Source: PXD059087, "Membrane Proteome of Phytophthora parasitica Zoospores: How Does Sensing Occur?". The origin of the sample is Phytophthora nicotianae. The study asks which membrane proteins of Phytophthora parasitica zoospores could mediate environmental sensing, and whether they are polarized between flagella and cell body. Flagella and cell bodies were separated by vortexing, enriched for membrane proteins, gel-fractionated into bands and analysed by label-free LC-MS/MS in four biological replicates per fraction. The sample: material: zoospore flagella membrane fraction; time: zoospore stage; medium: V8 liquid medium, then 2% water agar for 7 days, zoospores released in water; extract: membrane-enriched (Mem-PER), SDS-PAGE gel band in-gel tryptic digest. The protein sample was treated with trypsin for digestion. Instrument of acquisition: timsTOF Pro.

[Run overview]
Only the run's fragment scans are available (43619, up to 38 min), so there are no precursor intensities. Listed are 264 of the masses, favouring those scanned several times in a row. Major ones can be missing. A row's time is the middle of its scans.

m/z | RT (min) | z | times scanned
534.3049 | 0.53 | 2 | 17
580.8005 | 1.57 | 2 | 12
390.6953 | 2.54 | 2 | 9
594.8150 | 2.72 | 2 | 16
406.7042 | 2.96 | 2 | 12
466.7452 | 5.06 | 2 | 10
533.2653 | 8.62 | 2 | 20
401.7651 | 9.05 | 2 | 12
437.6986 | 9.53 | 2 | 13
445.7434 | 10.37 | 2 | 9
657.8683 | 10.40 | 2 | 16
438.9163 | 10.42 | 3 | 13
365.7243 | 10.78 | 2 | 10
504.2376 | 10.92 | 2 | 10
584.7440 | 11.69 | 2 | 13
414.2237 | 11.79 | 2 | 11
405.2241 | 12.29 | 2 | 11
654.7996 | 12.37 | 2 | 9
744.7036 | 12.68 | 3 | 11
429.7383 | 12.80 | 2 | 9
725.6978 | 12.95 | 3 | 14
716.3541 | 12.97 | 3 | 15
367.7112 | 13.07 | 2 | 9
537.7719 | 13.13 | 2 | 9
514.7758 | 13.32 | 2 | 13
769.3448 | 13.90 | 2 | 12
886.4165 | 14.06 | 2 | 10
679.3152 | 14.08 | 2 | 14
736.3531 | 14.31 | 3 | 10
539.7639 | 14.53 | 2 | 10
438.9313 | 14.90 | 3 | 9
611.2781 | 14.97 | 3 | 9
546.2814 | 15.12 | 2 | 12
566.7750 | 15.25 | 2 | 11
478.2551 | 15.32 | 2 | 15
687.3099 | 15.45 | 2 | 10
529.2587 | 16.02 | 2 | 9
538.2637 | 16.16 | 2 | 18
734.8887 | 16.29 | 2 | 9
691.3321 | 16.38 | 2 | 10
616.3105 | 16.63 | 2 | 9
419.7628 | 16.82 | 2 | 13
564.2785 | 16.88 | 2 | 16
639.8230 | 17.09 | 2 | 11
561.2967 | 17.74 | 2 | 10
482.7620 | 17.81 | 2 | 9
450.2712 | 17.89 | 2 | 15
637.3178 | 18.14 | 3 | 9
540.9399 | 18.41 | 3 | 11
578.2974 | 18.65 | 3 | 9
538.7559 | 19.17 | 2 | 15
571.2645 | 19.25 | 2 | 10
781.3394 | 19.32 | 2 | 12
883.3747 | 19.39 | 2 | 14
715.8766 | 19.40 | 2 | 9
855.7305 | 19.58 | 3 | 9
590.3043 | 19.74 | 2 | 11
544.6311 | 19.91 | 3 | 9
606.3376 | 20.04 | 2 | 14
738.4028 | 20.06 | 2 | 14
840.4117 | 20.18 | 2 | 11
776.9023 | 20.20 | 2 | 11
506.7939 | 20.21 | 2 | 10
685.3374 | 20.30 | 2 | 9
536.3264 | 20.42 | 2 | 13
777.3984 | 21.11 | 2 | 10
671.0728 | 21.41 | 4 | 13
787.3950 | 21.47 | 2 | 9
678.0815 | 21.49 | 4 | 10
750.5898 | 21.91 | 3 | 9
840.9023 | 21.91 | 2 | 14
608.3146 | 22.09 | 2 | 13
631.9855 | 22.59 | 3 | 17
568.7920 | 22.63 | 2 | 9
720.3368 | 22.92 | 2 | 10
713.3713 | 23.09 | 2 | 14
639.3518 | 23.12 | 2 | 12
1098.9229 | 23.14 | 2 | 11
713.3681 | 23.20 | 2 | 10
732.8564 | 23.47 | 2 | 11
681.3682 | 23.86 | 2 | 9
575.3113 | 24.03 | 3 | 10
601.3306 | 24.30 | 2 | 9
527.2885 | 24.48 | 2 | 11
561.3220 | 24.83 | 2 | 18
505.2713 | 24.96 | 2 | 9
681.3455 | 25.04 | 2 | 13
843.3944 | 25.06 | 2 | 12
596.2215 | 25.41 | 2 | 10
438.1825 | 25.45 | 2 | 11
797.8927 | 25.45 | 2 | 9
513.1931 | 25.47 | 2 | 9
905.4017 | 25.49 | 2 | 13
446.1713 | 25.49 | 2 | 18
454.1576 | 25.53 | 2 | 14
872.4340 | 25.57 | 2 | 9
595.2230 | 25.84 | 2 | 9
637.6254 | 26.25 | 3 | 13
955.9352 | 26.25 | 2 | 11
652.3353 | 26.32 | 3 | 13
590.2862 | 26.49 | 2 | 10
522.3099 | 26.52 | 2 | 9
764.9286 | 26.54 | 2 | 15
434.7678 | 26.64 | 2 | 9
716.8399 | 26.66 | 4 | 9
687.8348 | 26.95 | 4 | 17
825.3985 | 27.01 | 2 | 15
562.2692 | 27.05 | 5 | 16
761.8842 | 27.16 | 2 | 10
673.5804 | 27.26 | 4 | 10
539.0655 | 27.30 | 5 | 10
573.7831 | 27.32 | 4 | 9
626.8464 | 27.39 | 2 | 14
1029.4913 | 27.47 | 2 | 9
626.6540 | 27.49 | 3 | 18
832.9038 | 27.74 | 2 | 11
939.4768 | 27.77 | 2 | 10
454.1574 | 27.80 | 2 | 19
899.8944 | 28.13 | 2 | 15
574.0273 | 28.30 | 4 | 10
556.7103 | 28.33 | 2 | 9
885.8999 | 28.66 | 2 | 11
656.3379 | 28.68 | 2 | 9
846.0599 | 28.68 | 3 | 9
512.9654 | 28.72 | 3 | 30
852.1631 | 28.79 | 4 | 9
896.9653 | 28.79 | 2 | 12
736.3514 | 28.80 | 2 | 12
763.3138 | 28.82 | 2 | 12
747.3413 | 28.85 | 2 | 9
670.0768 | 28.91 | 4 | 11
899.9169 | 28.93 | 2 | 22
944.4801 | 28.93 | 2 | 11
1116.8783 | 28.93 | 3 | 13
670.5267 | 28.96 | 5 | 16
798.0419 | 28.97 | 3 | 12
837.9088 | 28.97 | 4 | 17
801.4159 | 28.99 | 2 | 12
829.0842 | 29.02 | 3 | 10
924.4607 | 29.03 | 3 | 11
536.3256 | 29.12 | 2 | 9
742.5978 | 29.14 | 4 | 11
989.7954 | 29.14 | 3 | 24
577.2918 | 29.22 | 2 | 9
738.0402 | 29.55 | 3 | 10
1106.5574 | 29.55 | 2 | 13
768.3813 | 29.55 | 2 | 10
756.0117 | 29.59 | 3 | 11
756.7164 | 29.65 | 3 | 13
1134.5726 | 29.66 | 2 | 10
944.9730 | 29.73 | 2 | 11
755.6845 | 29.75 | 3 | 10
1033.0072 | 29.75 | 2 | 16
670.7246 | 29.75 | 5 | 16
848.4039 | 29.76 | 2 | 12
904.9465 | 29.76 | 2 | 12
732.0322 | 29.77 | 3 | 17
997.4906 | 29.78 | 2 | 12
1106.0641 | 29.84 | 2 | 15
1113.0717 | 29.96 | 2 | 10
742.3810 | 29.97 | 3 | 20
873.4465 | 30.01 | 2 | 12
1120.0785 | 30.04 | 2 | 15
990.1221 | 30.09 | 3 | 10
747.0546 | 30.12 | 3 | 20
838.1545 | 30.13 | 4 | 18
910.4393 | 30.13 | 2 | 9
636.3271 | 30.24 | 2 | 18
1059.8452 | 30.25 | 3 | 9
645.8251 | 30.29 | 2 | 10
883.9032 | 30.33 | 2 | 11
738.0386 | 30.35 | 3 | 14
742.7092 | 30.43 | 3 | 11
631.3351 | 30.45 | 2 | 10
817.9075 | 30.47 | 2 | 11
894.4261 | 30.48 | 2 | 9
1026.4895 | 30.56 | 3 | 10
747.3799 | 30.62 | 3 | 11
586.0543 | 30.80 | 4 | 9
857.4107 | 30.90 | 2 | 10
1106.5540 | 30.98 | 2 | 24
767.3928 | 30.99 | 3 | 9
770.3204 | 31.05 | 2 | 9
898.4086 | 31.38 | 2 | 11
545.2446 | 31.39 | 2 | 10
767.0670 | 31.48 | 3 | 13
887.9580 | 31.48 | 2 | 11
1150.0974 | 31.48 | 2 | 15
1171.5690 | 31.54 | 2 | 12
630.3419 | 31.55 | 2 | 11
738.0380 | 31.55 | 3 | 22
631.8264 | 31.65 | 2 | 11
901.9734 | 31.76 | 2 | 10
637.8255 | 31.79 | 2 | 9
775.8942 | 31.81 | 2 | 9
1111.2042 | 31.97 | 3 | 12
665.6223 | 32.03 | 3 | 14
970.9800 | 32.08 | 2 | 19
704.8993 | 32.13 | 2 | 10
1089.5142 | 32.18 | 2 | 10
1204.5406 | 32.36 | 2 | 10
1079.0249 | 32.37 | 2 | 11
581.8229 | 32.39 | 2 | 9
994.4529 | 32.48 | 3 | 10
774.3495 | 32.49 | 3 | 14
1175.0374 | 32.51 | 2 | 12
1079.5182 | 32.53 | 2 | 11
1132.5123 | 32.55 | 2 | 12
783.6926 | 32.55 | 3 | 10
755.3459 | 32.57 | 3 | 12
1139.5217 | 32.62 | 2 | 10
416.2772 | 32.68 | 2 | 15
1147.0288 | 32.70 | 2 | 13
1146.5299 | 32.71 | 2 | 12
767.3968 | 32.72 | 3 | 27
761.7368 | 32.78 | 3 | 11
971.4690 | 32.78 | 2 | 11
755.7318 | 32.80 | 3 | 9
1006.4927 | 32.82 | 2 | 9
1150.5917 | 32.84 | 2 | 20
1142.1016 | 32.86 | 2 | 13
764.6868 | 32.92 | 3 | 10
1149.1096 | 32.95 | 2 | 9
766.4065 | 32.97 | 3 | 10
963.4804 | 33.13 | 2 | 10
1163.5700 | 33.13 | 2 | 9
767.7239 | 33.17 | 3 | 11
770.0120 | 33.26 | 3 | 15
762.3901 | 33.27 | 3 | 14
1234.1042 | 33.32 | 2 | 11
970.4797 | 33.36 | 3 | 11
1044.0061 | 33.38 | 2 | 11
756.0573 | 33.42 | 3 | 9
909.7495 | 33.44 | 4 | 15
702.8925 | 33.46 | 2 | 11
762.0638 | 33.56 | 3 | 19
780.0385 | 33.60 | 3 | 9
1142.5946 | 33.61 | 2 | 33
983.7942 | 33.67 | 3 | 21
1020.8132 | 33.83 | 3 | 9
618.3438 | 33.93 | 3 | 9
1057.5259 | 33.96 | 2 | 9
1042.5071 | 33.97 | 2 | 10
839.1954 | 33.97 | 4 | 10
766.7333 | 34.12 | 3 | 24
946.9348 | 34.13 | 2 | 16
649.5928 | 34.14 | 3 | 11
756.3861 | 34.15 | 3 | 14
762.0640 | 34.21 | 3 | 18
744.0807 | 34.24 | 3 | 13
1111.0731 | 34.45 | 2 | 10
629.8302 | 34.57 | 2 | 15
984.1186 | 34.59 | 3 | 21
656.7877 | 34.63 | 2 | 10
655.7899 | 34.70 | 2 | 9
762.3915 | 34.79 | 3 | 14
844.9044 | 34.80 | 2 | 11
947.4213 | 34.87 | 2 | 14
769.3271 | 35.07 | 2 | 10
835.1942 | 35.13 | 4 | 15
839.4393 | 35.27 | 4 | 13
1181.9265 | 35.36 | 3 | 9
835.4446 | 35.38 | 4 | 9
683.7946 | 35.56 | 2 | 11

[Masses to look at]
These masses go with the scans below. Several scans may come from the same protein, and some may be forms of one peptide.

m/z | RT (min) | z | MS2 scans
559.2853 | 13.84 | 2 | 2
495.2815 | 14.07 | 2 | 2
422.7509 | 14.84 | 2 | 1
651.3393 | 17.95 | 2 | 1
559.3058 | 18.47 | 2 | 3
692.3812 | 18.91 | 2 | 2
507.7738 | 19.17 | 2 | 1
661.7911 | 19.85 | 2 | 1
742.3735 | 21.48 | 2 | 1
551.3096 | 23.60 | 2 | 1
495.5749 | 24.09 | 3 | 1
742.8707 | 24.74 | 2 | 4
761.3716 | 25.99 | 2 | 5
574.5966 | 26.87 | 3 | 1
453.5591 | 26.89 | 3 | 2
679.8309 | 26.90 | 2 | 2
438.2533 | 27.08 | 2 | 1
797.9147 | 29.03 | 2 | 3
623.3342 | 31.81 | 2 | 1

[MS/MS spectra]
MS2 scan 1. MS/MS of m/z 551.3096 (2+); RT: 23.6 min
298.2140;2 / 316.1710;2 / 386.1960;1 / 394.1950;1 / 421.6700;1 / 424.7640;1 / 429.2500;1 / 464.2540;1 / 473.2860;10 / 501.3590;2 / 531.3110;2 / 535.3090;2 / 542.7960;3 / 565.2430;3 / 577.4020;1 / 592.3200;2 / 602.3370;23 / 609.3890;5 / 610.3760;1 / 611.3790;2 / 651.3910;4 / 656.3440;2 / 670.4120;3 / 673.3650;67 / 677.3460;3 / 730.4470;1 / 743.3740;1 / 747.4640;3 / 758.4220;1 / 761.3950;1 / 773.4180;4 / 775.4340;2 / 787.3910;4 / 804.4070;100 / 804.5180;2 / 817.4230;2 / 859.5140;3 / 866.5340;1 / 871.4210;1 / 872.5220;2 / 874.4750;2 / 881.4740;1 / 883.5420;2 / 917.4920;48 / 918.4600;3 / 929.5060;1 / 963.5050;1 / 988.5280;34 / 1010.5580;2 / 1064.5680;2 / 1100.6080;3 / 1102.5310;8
Matched peaks:
473.2860	y4
673.3650	y6
804.4070	y7
917.4920	y8
988.5280	y9
298.2140	b3
656.3440	y6-17
394.1950	y7-17(2+)
542.7960	p-17(2+)
316.1710	int AIM
Best match: IAIMAEGQLR (0.99)
From: ABC transporter domain-containing protein (L914_08969, W2NBW0)

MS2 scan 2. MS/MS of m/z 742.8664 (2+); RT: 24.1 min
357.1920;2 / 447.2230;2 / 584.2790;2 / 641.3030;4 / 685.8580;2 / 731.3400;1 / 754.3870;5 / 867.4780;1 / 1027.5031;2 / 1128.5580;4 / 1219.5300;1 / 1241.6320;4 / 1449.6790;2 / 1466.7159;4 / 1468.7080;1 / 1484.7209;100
Matched peaks:
447.2230	y5
584.2790	y6
641.3030	y7
754.3870	y8
867.4780	y9
1027.5031	y10
1128.5580	y11
1241.6320	y12
731.3400	b6
1484.7209	p
Best match: DQITC[Carbamidomethyl]LLGHN[Deamidated]GAGK (0.90)
From: ABC transporter domain-containing protein (L914_08969, W2NBW0)

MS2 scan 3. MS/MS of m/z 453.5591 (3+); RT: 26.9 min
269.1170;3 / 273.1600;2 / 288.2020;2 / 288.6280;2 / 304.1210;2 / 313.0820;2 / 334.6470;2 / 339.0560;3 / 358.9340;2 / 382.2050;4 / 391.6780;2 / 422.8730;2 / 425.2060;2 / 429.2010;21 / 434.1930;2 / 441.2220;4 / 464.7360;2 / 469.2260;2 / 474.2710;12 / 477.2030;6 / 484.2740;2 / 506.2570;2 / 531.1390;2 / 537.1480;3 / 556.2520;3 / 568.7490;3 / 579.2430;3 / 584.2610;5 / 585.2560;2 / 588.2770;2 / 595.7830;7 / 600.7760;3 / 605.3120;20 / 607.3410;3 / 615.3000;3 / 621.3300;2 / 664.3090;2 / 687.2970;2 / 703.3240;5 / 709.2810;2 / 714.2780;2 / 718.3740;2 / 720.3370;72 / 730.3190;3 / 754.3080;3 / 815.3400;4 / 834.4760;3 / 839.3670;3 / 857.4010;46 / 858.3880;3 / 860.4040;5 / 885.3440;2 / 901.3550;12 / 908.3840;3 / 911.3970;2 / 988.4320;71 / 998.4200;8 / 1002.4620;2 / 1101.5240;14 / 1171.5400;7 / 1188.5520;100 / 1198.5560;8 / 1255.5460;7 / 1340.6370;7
Matched peaks:
288.2020	y2
474.2710	y4
605.3120	y5
720.3370	y6
857.4010	y7
429.2010	y7(2+)
988.4320	y8
1101.5240	y9
1188.5520	y10
588.2770	y5-17
839.3670	y7-18
1171.5400	y10-17
621.3300	b6-18
434.1930	b8-18(2+)
469.2260	int SLMH
Best match: GLSLMHDMGEIR (0.99)
From: ABC transporter domain-containing protein (L914_08969, W2NBW0)

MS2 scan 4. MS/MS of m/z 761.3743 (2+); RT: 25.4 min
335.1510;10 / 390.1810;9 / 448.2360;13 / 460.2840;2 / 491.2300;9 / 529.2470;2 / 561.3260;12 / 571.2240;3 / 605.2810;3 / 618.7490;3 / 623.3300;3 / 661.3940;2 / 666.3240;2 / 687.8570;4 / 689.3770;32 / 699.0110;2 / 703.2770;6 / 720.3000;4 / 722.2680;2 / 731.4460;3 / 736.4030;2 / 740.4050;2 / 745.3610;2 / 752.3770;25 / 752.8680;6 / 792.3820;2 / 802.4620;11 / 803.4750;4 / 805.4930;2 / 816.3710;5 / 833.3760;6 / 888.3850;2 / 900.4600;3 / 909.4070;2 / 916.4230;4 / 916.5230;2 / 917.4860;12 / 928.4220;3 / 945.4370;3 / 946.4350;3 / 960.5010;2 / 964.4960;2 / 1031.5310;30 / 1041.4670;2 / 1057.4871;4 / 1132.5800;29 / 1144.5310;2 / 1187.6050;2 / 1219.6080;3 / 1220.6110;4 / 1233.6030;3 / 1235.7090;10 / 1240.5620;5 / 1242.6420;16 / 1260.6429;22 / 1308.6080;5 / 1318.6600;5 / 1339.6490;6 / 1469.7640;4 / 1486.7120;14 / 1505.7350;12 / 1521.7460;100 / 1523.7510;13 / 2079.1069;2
Matched peaks:
335.1510	y2
448.2360	y3
561.3260	y4
689.3770	y5
802.4620	y6
917.4860	y7
1031.5310	y8
1132.5800	y9
1260.6429	y10
687.8570	y11(2+)
390.1810	b3
491.2300	b4
720.3000	b6
833.3760	b7
1187.6050	b10
900.4600	y7-17
1242.6420	y10-18
703.2770	b6-17
1057.4871	b9-17
752.3770	p-18(2+)
752.8680	p-17(2+)
1521.7460	p
Best match: FNQTNDIQLIC[Carbamidomethyl]R (0.99)
From: Serine/threonine-protein phosphatase (AM587_10015871, W2H2P7)

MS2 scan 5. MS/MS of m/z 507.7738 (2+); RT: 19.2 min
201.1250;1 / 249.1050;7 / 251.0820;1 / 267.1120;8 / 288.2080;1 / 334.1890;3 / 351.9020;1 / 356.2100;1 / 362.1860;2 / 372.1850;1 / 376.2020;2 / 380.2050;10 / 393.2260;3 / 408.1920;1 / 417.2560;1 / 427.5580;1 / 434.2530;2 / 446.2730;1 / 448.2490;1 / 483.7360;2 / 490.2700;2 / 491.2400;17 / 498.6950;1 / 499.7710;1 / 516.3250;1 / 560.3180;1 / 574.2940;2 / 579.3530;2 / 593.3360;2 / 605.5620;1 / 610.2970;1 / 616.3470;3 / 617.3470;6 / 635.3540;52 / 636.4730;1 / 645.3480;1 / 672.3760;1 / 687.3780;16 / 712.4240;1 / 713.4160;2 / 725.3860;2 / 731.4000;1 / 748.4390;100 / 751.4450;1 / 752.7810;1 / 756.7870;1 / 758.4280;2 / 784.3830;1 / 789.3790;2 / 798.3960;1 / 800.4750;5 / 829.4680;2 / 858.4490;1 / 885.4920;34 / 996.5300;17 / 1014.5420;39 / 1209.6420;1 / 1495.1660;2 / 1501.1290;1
Matched peaks:
393.2260	y3
635.3540	y5
748.4390	y6
885.4920	y7
267.1120	b2
376.2020	y3-17
617.3470	y5-18
362.1860	b3-18
1014.5420	p
Best match: EHLELFAR (0.95)
From: ABC transporter domain-containing protein (L914_08969, W2NBW0)

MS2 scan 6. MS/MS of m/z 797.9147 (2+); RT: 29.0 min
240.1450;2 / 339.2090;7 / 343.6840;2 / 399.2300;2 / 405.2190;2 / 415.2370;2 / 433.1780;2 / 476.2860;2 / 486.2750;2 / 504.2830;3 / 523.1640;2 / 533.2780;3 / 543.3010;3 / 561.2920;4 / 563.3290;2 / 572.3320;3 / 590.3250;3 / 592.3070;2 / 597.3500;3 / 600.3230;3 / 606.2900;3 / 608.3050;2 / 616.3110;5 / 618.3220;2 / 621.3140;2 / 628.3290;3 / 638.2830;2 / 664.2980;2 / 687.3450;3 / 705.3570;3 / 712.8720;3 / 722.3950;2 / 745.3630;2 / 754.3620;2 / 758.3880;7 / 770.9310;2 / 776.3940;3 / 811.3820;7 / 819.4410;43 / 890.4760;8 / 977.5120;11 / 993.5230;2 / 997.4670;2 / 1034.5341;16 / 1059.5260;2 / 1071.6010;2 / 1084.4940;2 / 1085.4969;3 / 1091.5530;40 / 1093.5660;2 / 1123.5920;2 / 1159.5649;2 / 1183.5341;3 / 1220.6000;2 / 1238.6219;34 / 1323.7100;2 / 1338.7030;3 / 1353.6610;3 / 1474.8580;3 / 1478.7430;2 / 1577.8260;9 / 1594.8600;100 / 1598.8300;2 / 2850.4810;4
Matched peaks:
722.3950	y6
819.4410	y7
890.4760	y8
977.5120	y9
1034.5341	y10
1091.5530	y11
1238.6219	y12
712.8720	y14(2+)
504.2830	b5
618.3220	b7
705.3570	b8
776.3940	b9
1220.6000	y12-18
1478.7430	y15-17
339.2090	b4-18
486.2750	b5-18
543.3010	b6-18
600.3230	b7-18
687.3450	b8-18
758.3880	b9-18
476.2860	a5
Best match: VASVFGGSAPTTTFPR (0.99)
From: ABC transporter domain-containing protein (L914_08969, W2NBW0)

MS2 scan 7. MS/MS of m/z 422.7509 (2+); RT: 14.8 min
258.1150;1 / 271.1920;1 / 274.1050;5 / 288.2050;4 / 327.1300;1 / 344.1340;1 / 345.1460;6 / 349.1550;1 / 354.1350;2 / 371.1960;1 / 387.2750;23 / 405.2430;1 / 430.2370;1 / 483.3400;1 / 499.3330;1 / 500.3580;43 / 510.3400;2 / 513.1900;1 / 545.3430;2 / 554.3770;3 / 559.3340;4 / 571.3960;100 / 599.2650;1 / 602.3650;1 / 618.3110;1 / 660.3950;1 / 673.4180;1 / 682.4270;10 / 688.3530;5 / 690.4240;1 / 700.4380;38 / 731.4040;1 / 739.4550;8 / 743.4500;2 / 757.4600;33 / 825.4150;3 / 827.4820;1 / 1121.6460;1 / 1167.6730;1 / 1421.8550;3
Matched peaks:
288.2050	y2
387.2750	y3
500.3580	y4
571.3960	y5
700.4380	y6
757.4600	y7
274.1050	b3
345.1460	b4
682.4270	y6-18
739.4550	y7-18
327.1300	b4-18
371.1960	int GEAL
Best match: SGEALVIR (0.99)
From: ABC transporter domain-containing protein (L914_08969, W2NBW0)

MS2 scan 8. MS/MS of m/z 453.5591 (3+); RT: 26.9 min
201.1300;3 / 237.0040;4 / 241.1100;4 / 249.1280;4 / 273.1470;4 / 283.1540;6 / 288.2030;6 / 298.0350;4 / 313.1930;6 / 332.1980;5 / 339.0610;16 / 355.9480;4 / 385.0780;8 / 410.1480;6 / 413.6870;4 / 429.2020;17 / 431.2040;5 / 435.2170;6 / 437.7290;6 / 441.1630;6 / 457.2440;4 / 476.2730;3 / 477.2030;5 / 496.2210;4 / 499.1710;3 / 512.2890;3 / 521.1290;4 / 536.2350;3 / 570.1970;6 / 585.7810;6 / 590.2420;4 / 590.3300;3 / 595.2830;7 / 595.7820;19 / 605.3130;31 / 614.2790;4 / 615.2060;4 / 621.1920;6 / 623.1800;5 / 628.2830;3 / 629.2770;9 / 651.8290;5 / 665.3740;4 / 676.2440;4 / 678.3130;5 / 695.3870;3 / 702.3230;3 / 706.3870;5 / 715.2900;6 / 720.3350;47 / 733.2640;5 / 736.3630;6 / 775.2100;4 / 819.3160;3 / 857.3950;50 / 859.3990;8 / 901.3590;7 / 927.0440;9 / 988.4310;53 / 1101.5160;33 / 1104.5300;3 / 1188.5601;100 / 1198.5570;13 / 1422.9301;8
The same precursor as scan 3 and at about the same time. Shared peaks include that scan's y2, y5, y6, y7, y7(2+), y8, y9 and y10.
Matched peaks:
288.2030	y2
605.3130	y5
720.3350	y6
857.3950	y7
429.2020	y7(2+)
988.4310	y8
1101.5160	y9
1188.5601	y10
536.2350	b10(2+)
457.2440	y4-17
702.3230	y6-18
585.7810	y10-18(2+)
Best match: GLSLMHDMGEIR (0.99)
From: ABC transporter domain-containing protein (L914_08969, W2NBW0)

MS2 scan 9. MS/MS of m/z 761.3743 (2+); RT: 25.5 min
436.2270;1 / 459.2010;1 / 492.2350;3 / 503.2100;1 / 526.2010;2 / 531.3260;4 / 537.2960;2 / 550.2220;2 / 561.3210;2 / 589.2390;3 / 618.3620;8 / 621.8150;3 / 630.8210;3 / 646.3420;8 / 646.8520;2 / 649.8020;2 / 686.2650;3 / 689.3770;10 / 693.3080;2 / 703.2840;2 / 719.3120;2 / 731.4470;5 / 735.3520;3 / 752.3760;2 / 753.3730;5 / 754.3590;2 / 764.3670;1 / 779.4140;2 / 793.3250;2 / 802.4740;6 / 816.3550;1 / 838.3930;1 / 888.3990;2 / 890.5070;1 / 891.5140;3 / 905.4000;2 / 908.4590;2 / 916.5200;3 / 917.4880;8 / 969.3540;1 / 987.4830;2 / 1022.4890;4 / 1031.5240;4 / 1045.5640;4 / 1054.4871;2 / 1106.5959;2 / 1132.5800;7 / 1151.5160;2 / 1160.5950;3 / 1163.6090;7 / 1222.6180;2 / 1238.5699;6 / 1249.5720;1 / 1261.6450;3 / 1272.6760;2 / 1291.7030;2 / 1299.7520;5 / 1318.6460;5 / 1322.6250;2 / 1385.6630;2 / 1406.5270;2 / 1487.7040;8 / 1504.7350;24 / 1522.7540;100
The same precursor as scan 4 and at about the same time. The peaks in common include scan 4's y4, y5, y6, y7, y8 and y9.
Matched peaks:
561.3210	y4
689.3770	y5
802.4740	y6
917.4880	y7
1031.5240	y8
1132.5800	y9
630.8210	y10(2+)
621.8150	y10-18(2+)
816.3550	b7-17
752.3760	p-18(2+)
Best match: FNQTNDIQLIC[Carbamidomethyl]R (0.90)
From: Serine/threonine-protein phosphatase (AM587_10015871, W2H2P7)
Probably mixed in: GFGTDENALSSAVVR (2+), giving y5 531.3260, y6 618.3620, y7 731.4470, b9 905.4000, y9 916.5200, y10 1045.5640, y11 1160.5950, b13 1249.5720, y12 1261.6450

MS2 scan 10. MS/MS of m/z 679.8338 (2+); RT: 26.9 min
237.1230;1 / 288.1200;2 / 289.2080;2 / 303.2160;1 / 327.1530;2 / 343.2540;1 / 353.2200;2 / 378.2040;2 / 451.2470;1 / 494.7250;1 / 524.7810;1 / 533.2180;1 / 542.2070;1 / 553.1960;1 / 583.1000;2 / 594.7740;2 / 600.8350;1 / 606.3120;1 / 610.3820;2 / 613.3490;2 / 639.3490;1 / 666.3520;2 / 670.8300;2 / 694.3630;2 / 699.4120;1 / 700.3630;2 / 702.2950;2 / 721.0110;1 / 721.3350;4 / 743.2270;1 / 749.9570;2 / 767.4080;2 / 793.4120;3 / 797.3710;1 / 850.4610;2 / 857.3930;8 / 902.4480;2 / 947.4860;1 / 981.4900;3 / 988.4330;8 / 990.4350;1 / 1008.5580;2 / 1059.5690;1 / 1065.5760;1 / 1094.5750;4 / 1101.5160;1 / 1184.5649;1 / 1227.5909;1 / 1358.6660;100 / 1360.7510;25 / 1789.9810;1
The same neutral mass as scan 3, in a different charge state and at about the same time. The peaks in common include scan 3's y7, y8 and y9.
Matched peaks:
857.3930	y7
988.4330	y8
494.7250	y8(2+)
1101.5160	y9
594.7740	y10(2+)
1184.5649	b11
353.2200	b4-18
670.8300	p-18(2+)
Best match: GLSLMHDMGEIR (0.90)
From: ABC transporter domain-containing protein (L914_08969, W2NBW0)

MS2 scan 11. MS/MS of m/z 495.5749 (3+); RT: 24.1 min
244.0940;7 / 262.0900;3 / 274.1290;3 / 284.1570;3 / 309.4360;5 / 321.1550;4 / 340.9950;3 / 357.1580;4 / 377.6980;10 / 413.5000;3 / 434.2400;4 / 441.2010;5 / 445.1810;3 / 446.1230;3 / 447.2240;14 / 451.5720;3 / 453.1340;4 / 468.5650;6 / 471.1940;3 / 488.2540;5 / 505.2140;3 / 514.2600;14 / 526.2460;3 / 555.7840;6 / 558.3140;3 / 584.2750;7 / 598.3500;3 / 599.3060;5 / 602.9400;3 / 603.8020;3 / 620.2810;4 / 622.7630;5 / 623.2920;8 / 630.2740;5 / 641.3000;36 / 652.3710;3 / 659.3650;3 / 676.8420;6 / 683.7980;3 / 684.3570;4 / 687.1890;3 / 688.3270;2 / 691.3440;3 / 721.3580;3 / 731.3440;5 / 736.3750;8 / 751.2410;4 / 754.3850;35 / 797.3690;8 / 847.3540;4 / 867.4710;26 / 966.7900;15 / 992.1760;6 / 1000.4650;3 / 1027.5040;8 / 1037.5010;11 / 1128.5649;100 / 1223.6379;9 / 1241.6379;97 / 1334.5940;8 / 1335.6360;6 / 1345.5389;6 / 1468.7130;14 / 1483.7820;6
Same neutral mass as scan 2, in a different charge state and at about the same time. Recurring here: that scan's y5, y6, y7, y8, y9, y10, y11 and y12.
Matched peaks:
447.2240	y5
584.2750	y6
641.3000	y7
321.1550	y7(2+)
754.3850	y8
377.6980	y8(2+)
867.4710	y9
434.2400	y9(2+)
1027.5040	y10
514.2600	y10(2+)
1128.5649	y11
1241.6379	y12
244.0940	b2
731.3440	b6
1223.6379	y12-18
676.8420	y13-17(2+)
441.2010	b4-17
488.2540	int ITC[Carbamidomethyl]L
Best match: DQITC[Carbamidomethyl]LLGHN[Deamidated]GAGK (0.90)
From: ABC transporter domain-containing protein (L914_08969, W2NBW0)

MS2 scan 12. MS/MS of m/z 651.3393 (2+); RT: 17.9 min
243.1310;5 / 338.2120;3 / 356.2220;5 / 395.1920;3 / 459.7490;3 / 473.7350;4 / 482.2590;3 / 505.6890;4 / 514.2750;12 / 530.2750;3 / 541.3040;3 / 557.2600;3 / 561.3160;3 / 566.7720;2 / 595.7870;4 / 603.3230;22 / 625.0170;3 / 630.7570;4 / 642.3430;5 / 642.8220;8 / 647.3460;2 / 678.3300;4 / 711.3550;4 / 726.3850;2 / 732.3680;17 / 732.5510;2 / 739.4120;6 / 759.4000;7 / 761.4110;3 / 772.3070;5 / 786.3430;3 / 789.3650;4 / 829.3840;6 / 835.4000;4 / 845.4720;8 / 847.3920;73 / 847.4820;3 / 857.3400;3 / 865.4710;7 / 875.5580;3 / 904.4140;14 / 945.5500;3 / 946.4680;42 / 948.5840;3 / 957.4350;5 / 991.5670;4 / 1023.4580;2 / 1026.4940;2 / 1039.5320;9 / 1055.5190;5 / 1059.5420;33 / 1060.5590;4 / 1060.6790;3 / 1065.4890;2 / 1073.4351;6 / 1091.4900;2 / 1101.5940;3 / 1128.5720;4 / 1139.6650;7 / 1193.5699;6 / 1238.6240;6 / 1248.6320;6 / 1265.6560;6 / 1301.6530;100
Matched peaks:
603.3230	y5
732.3680	y6
847.3920	y7
946.4680	y8
473.7350	y8(2+)
1059.5420	y9
530.2750	y9(2+)
243.1310	b2
356.2220	b3
829.3840	y7-18
338.2120	b3-18
642.3430	p-18(2+)
642.8220	p-17(2+)
Best match: EILVDESNVQR (0.98)
From: Serine/threonine-protein phosphatase (AM587_10015871, W2H2P7)

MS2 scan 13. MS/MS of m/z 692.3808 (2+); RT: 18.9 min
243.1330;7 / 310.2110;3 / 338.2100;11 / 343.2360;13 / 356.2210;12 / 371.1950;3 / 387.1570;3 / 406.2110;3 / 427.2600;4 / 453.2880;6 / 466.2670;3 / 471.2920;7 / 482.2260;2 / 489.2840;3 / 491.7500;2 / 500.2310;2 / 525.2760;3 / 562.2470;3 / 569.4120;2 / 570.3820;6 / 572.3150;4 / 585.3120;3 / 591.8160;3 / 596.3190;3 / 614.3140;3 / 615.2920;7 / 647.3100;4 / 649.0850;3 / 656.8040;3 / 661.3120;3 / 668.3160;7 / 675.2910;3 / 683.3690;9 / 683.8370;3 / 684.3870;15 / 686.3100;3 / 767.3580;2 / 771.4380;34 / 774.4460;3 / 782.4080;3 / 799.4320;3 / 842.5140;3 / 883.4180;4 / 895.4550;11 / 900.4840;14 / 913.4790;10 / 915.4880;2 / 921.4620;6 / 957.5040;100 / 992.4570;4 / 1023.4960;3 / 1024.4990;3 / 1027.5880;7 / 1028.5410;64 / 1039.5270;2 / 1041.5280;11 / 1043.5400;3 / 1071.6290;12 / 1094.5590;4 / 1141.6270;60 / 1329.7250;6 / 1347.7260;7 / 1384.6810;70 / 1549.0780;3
Matched peaks:
343.2360	y3
471.2920	y4
771.4380	y7
900.4840	y8
957.5040	y9
1028.5410	y10
1141.6270	y11
243.1330	b2
356.2210	b3
427.2600	b4
913.4790	b9
1041.5280	b10
453.2880	y4-18
338.2100	b3-18
466.2670	b5-18
895.4550	b9-18
1024.4990	b10-17
683.3690	p-18(2+)
371.1950	int LAGE
Best match: EILAGESNVQPVK (0.99)
From: a variant or close relative of Serine/threonine-protein phosphatase (AM587_10015871, W2H2P7)

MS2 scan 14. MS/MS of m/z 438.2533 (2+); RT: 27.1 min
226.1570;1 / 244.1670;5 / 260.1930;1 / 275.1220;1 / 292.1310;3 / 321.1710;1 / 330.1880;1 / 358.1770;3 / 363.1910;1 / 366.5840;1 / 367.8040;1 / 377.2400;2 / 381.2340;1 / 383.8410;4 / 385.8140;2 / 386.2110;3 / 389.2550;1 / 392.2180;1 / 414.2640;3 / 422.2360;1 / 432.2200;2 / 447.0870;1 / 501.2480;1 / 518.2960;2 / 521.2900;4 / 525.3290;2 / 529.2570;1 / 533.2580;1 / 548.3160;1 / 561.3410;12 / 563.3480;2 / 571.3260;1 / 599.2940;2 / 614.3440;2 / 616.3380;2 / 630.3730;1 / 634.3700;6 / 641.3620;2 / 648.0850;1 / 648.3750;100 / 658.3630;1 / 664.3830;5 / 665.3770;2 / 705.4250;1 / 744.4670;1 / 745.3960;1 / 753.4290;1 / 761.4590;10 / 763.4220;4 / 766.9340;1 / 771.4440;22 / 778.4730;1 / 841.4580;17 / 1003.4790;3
Matched peaks:
244.1670	y2
561.3410	y5
648.3750	y6
761.4590	y7
381.2340	y7(2+)
226.1570	y2-18
501.2480	b5-18
292.1310	int SFG
Best match: NLSFGLPK (0.99)
From: ABC transporter domain-containing protein (L914_08969, W2NBW0)

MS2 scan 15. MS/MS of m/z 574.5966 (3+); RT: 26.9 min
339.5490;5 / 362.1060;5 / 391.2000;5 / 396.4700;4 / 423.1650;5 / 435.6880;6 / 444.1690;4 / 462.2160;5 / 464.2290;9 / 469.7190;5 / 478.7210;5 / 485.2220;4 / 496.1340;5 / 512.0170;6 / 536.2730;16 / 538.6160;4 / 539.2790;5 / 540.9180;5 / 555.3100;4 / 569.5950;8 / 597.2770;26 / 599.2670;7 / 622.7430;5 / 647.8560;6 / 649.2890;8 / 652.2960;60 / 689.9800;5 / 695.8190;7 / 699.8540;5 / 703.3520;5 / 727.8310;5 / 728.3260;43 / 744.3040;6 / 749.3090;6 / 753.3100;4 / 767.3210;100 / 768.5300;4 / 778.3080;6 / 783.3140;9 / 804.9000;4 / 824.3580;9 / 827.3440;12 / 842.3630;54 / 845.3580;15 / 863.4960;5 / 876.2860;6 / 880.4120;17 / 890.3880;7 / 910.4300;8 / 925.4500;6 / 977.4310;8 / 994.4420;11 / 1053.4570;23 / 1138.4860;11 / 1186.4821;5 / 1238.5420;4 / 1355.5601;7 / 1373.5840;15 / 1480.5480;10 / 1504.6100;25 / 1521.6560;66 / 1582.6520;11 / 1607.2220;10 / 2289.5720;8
Matched peaks:
652.2960	y5
767.3210	y6
880.4120	y7
994.4420	y8
695.8190	y11(2+)
1521.6560	y12
597.2770	b5
728.3260	b6
842.3630	b7
749.3090	y6-18
977.4310	y8-17
1373.5840	y11-17
1504.6100	y12-17
824.3580	b7-18
469.7190	b8-17(2+)
1053.4570	b9-17
Best match: SLMHQMNLDDFENK (0.99)
From: ABC transporter domain-containing protein (L914_08969, W2NBW0)

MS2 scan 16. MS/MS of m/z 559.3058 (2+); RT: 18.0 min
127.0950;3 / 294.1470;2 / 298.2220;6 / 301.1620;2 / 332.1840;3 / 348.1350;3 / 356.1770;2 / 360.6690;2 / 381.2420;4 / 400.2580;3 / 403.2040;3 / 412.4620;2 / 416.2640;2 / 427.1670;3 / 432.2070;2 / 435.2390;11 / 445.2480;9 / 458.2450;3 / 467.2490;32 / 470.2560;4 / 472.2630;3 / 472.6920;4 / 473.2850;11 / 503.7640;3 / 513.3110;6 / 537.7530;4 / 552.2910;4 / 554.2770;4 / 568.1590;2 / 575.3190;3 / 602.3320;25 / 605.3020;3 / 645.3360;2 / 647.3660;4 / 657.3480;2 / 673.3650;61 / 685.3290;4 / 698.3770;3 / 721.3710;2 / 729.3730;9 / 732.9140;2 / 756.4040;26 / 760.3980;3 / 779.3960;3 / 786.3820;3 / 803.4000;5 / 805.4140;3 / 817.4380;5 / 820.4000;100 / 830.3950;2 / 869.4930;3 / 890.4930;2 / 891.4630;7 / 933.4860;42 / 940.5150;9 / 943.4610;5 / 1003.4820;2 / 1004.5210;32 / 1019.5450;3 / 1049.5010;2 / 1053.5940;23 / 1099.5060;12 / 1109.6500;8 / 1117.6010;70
Relative to scan 1, this peptide measures about 15.99 Da heavier. Shared peaks include that scan's y4 and y6. Shifted by that mass: that scan's y7 to 820.4000, y8 to 933.4860, y9 to 1004.5210.
Matched peaks:
416.2640	y3
473.2850	y4
602.3320	y5
673.3650	y6
820.4000	y7
933.4860	y8
467.2490	y8(2+)
1004.5210	y9
445.2480	b4
645.3360	b6
756.4040	y7-64
869.4930	y8-64
458.2450	y8-18(2+)
1117.6010	p
403.2040	int AIM[Oxidation]A
Best match: IAIM[Oxidation]AEGQLR (0.99)
From: ABC transporter domain-containing protein (L914_08969, W2NBW0)

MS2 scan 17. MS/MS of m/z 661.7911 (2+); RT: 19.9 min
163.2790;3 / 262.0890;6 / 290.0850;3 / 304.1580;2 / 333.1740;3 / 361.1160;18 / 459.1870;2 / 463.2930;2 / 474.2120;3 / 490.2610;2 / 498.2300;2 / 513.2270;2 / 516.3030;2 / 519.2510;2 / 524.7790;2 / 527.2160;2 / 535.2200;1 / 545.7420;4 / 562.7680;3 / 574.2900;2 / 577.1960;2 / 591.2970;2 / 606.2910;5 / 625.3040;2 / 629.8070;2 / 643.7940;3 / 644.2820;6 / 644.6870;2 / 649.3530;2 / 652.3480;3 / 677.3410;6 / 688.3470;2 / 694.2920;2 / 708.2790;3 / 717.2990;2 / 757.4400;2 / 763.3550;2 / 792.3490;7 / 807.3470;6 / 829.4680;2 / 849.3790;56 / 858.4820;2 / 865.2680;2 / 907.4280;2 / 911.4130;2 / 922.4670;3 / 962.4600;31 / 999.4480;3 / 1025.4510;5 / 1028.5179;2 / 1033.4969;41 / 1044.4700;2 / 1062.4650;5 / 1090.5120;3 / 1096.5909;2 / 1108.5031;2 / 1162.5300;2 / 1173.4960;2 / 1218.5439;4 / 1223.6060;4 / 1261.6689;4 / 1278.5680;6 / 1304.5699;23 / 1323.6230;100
Matched peaks:
333.1740	y3
519.2510	y4
606.2910	y5
792.3490	y7
849.3790	y8
962.4600	y9
1033.4969	y10
1162.5300	y11
290.0850	b2
361.1160	b3
717.2990	b7
262.0890	a2
Best match: C[Carbamidomethyl]EALGDASWADK (0.99)
From: ABC transporter domain-containing protein (L914_08969, W2NBW0)

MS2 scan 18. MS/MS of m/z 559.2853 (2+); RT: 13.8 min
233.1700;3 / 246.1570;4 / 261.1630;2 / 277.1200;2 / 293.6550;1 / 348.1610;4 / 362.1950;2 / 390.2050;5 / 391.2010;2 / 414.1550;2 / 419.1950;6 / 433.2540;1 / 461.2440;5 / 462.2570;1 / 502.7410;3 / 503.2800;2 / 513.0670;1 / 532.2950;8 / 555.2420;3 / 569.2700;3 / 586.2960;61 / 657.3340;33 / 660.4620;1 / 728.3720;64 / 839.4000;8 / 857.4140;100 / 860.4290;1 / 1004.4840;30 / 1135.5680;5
Matched peaks:
246.1570	y2
586.2960	y5
293.6550	y5(2+)
657.3340	y6
728.3720	y7
857.4140	y8
1004.4840	y9
502.7410	y9(2+)
261.1630	b2
390.2050	b3
461.2440	b4
569.2700	y5-17
839.4000	y8-18
277.1200	int FE
419.1950	int FEAA
Best match: IFEAAPQDAR (0.99)
From: Serine/threonine-protein phosphatase (AM587_10015871, W2H2P7)

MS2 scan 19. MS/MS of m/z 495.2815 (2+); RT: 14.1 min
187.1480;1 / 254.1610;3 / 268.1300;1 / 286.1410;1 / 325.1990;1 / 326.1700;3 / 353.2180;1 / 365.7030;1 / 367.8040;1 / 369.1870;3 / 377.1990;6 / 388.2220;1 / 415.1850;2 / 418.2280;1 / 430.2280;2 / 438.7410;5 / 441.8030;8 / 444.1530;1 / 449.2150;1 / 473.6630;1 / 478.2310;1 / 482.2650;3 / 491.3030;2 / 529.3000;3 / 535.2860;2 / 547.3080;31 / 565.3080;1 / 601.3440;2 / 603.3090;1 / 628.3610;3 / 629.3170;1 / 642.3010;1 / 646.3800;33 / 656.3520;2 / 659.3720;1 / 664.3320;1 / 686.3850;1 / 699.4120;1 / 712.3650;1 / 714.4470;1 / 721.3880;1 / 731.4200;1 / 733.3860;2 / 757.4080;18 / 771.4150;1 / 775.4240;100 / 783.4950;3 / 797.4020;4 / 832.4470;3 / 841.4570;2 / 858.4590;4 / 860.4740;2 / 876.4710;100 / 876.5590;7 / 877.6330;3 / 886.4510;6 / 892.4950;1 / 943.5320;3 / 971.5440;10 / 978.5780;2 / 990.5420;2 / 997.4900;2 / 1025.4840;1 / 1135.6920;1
Matched peaks:
377.1990	y3
547.3080	y5
646.3800	y6
775.4240	y7
876.4710	y8
438.7410	y8(2+)
529.3000	y5-18
628.3610	y6-18
757.4080	y7-18
858.4590	y8-18
430.2280	y8-17(2+)
326.1700	b3-18
482.2650	b5-18
268.1300	int EVG-18
286.1410	int EVG
Best match: ITEVGLTEK (0.99)
From: ABC transporter domain-containing protein (L914_08969, W2NBW0)

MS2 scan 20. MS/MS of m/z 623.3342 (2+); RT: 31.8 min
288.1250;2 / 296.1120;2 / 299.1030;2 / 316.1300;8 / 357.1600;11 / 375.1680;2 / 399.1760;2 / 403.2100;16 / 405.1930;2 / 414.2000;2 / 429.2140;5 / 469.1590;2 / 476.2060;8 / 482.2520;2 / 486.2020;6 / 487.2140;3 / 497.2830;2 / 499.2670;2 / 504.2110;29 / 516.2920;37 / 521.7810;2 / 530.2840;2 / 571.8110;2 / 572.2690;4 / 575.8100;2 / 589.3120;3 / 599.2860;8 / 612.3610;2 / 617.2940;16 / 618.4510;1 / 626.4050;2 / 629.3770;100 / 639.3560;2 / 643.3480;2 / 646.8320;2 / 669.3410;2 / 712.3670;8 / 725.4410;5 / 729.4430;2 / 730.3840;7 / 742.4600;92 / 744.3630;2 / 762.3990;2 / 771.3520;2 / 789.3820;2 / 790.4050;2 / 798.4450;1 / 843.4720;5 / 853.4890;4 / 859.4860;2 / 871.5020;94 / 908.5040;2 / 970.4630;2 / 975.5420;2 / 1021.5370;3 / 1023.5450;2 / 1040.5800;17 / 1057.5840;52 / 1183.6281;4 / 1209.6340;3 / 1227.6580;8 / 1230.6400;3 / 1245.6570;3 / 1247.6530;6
Matched peaks:
403.2100	y3
516.2920	y4
629.3770	y5
742.4600	y6
871.5020	y7
1057.5840	y8
375.1680	b3
504.2110	b4
617.2940	b5
730.3840	b6
843.4720	b7
499.2670	y4-17
725.4410	y6-17
853.4890	y7-18
357.1600	b3-18
486.2020	b4-18
599.2860	b5-18
712.3670	b6-18
1245.6570	p
316.1300	int WE
429.2140	int WEI
Best match: STWEILLNNR (0.99)
From: ABC transporter domain-containing protein (L914_08969, W2NBW0)

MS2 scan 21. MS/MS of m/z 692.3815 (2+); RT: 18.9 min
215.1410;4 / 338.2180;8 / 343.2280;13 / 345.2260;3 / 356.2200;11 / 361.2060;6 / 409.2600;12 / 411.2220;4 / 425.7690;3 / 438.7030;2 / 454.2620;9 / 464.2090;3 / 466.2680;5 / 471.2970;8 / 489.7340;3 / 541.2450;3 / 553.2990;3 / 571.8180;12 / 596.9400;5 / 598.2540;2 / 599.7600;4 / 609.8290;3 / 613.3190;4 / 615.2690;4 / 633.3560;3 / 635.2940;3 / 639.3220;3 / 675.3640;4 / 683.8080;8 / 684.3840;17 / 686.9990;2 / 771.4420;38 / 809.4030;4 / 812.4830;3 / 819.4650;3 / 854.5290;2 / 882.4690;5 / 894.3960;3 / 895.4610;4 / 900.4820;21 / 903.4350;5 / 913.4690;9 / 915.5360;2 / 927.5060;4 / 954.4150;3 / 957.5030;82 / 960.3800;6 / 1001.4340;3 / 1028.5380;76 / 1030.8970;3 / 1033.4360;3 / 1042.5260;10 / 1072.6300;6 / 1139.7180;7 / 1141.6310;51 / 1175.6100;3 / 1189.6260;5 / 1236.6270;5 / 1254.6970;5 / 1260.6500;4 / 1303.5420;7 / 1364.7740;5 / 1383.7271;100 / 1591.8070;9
The same precursor as scan 13 and at about the same time. Recurring here: scan 13's b9, y3, y4, y7, y8, y9, y10 and y11.
Matched peaks:
343.2280	y3
471.2970	y4
771.4420	y7
900.4820	y8
957.5030	y9
1028.5380	y10
1141.6310	y11
1254.6970	y12
356.2200	b3
613.3190	b6
913.4690	b9
454.2620	y4-17
882.4690	y8-18
466.2680	b5-18
895.4610	b9-18
215.1410	a2
Best match: EILAGESNVQPVK (0.99)
From: a variant or close relative of Serine/threonine-protein phosphatase (AM587_10015871, W2H2P7)

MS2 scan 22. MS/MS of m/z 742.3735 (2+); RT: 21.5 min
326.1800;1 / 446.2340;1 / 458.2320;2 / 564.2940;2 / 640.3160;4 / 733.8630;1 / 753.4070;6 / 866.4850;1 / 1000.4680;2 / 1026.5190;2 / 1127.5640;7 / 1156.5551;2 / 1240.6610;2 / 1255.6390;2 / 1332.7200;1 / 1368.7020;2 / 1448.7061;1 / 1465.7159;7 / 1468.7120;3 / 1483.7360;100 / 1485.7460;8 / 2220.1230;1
Compared with scan 11, this peptide measures about 0.97 Da lighter. Shifted by that mass: scan 11's y7 to 640.3160, y8 to 753.4070, y9 to 866.4850, y10 to 1026.5190, y12 to 1240.6610.
Matched peaks:
446.2340	y5
640.3160	y7
753.4070	y8
866.4850	y9
1026.5190	y10
1127.5640	y11
564.2940	y11(2+)
1240.6610	y12
1368.7020	y13
458.2320	b4
733.8630	p-17(2+)
1483.7360	p
Best match: DQITC[Carbamidomethyl]LLGHNGAGK (0.99)
From: ABC transporter domain-containing protein (L914_08969, W2NBW0)

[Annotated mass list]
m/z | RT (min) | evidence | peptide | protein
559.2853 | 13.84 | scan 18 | IFEAAPQDAR | Serine/threonine-protein phosphatase (W2H2P7)
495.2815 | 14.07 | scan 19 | ITEVGLTEK | ABC transporter domain-containing protein (W2NBW0)
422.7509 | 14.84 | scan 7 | SGEALVIR | ABC transporter domain-containing protein (W2NBW0)
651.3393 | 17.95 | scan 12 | EILVDESNVQR | Serine/threonine-protein phosphatase (W2H2P7)
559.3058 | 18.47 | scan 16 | IAIM[Oxidation]AEGQLR | ABC transporter domain-containing protein (W2NBW0)
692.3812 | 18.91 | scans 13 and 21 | EILAGESNVQPVK | a variant or close relative of Serine/threonine-protein phosphatase (W2H2P7)
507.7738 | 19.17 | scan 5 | EHLELFAR | ABC transporter domain-containing protein (W2NBW0)
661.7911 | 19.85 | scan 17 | C[Carbamidomethyl]EALGDASWADK | ABC transporter domain-containing protein (W2NBW0)
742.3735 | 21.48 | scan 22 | DQITC[Carbamidomethyl]LLGHNGAGK | ABC transporter domain-containing protein (W2NBW0)
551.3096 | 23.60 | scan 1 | IAIMAEGQLR | ABC transporter domain-containing protein (W2NBW0)
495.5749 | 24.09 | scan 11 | DQITC[Carbamidomethyl]LLGHN[Deamidated]GAGK | ABC transporter domain-containing protein (W2NBW0)
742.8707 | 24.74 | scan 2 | DQITC[Carbamidomethyl]LLGHN[Deamidated]GAGK | ABC transporter domain-containing protein (W2NBW0)
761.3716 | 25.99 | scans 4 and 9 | FNQTNDIQLIC[Carbamidomethyl]R | Serine/threonine-protein phosphatase (W2H2P7)
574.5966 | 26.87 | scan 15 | SLMHQMNLDDFENK | ABC transporter domain-containing protein (W2NBW0)
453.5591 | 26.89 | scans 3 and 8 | GLSLMHDMGEIR | ABC transporter domain-containing protein (W2NBW0)
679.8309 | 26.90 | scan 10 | GLSLMHDMGEIR | ABC transporter domain-containing protein (W2NBW0)
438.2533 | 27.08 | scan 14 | NLSFGLPK | ABC transporter domain-containing protein (W2NBW0)
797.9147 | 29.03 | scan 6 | VASVFGGSAPTTTFPR | ABC transporter domain-containing protein (W2NBW0)
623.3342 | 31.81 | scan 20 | STWEILLNNR | ABC transporter domain-containing protein (W2NBW0)

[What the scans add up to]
- Scans 1, 2, 3, 5, 6, 7, 8, 10, 11, 14, 15, 16, 17, 19, 20 and 22: 11 peptides of ABC transporter domain-containing protein (L914_08969, W2NBW0). These scans cover residues 679-686, 712-725, 747-758, 802-810, 855-864, 886-895, 1562-1569, 1636-1643, 1658-1671, 1790-1805 and 1812-1823 of its 1948 residues.
- Scans 4, 9, 12, 13, 18 and 21: 4 peptides of Serine/threonine-protein phosphatase (AM587_10015871, W2H2P7) or of its close relatives.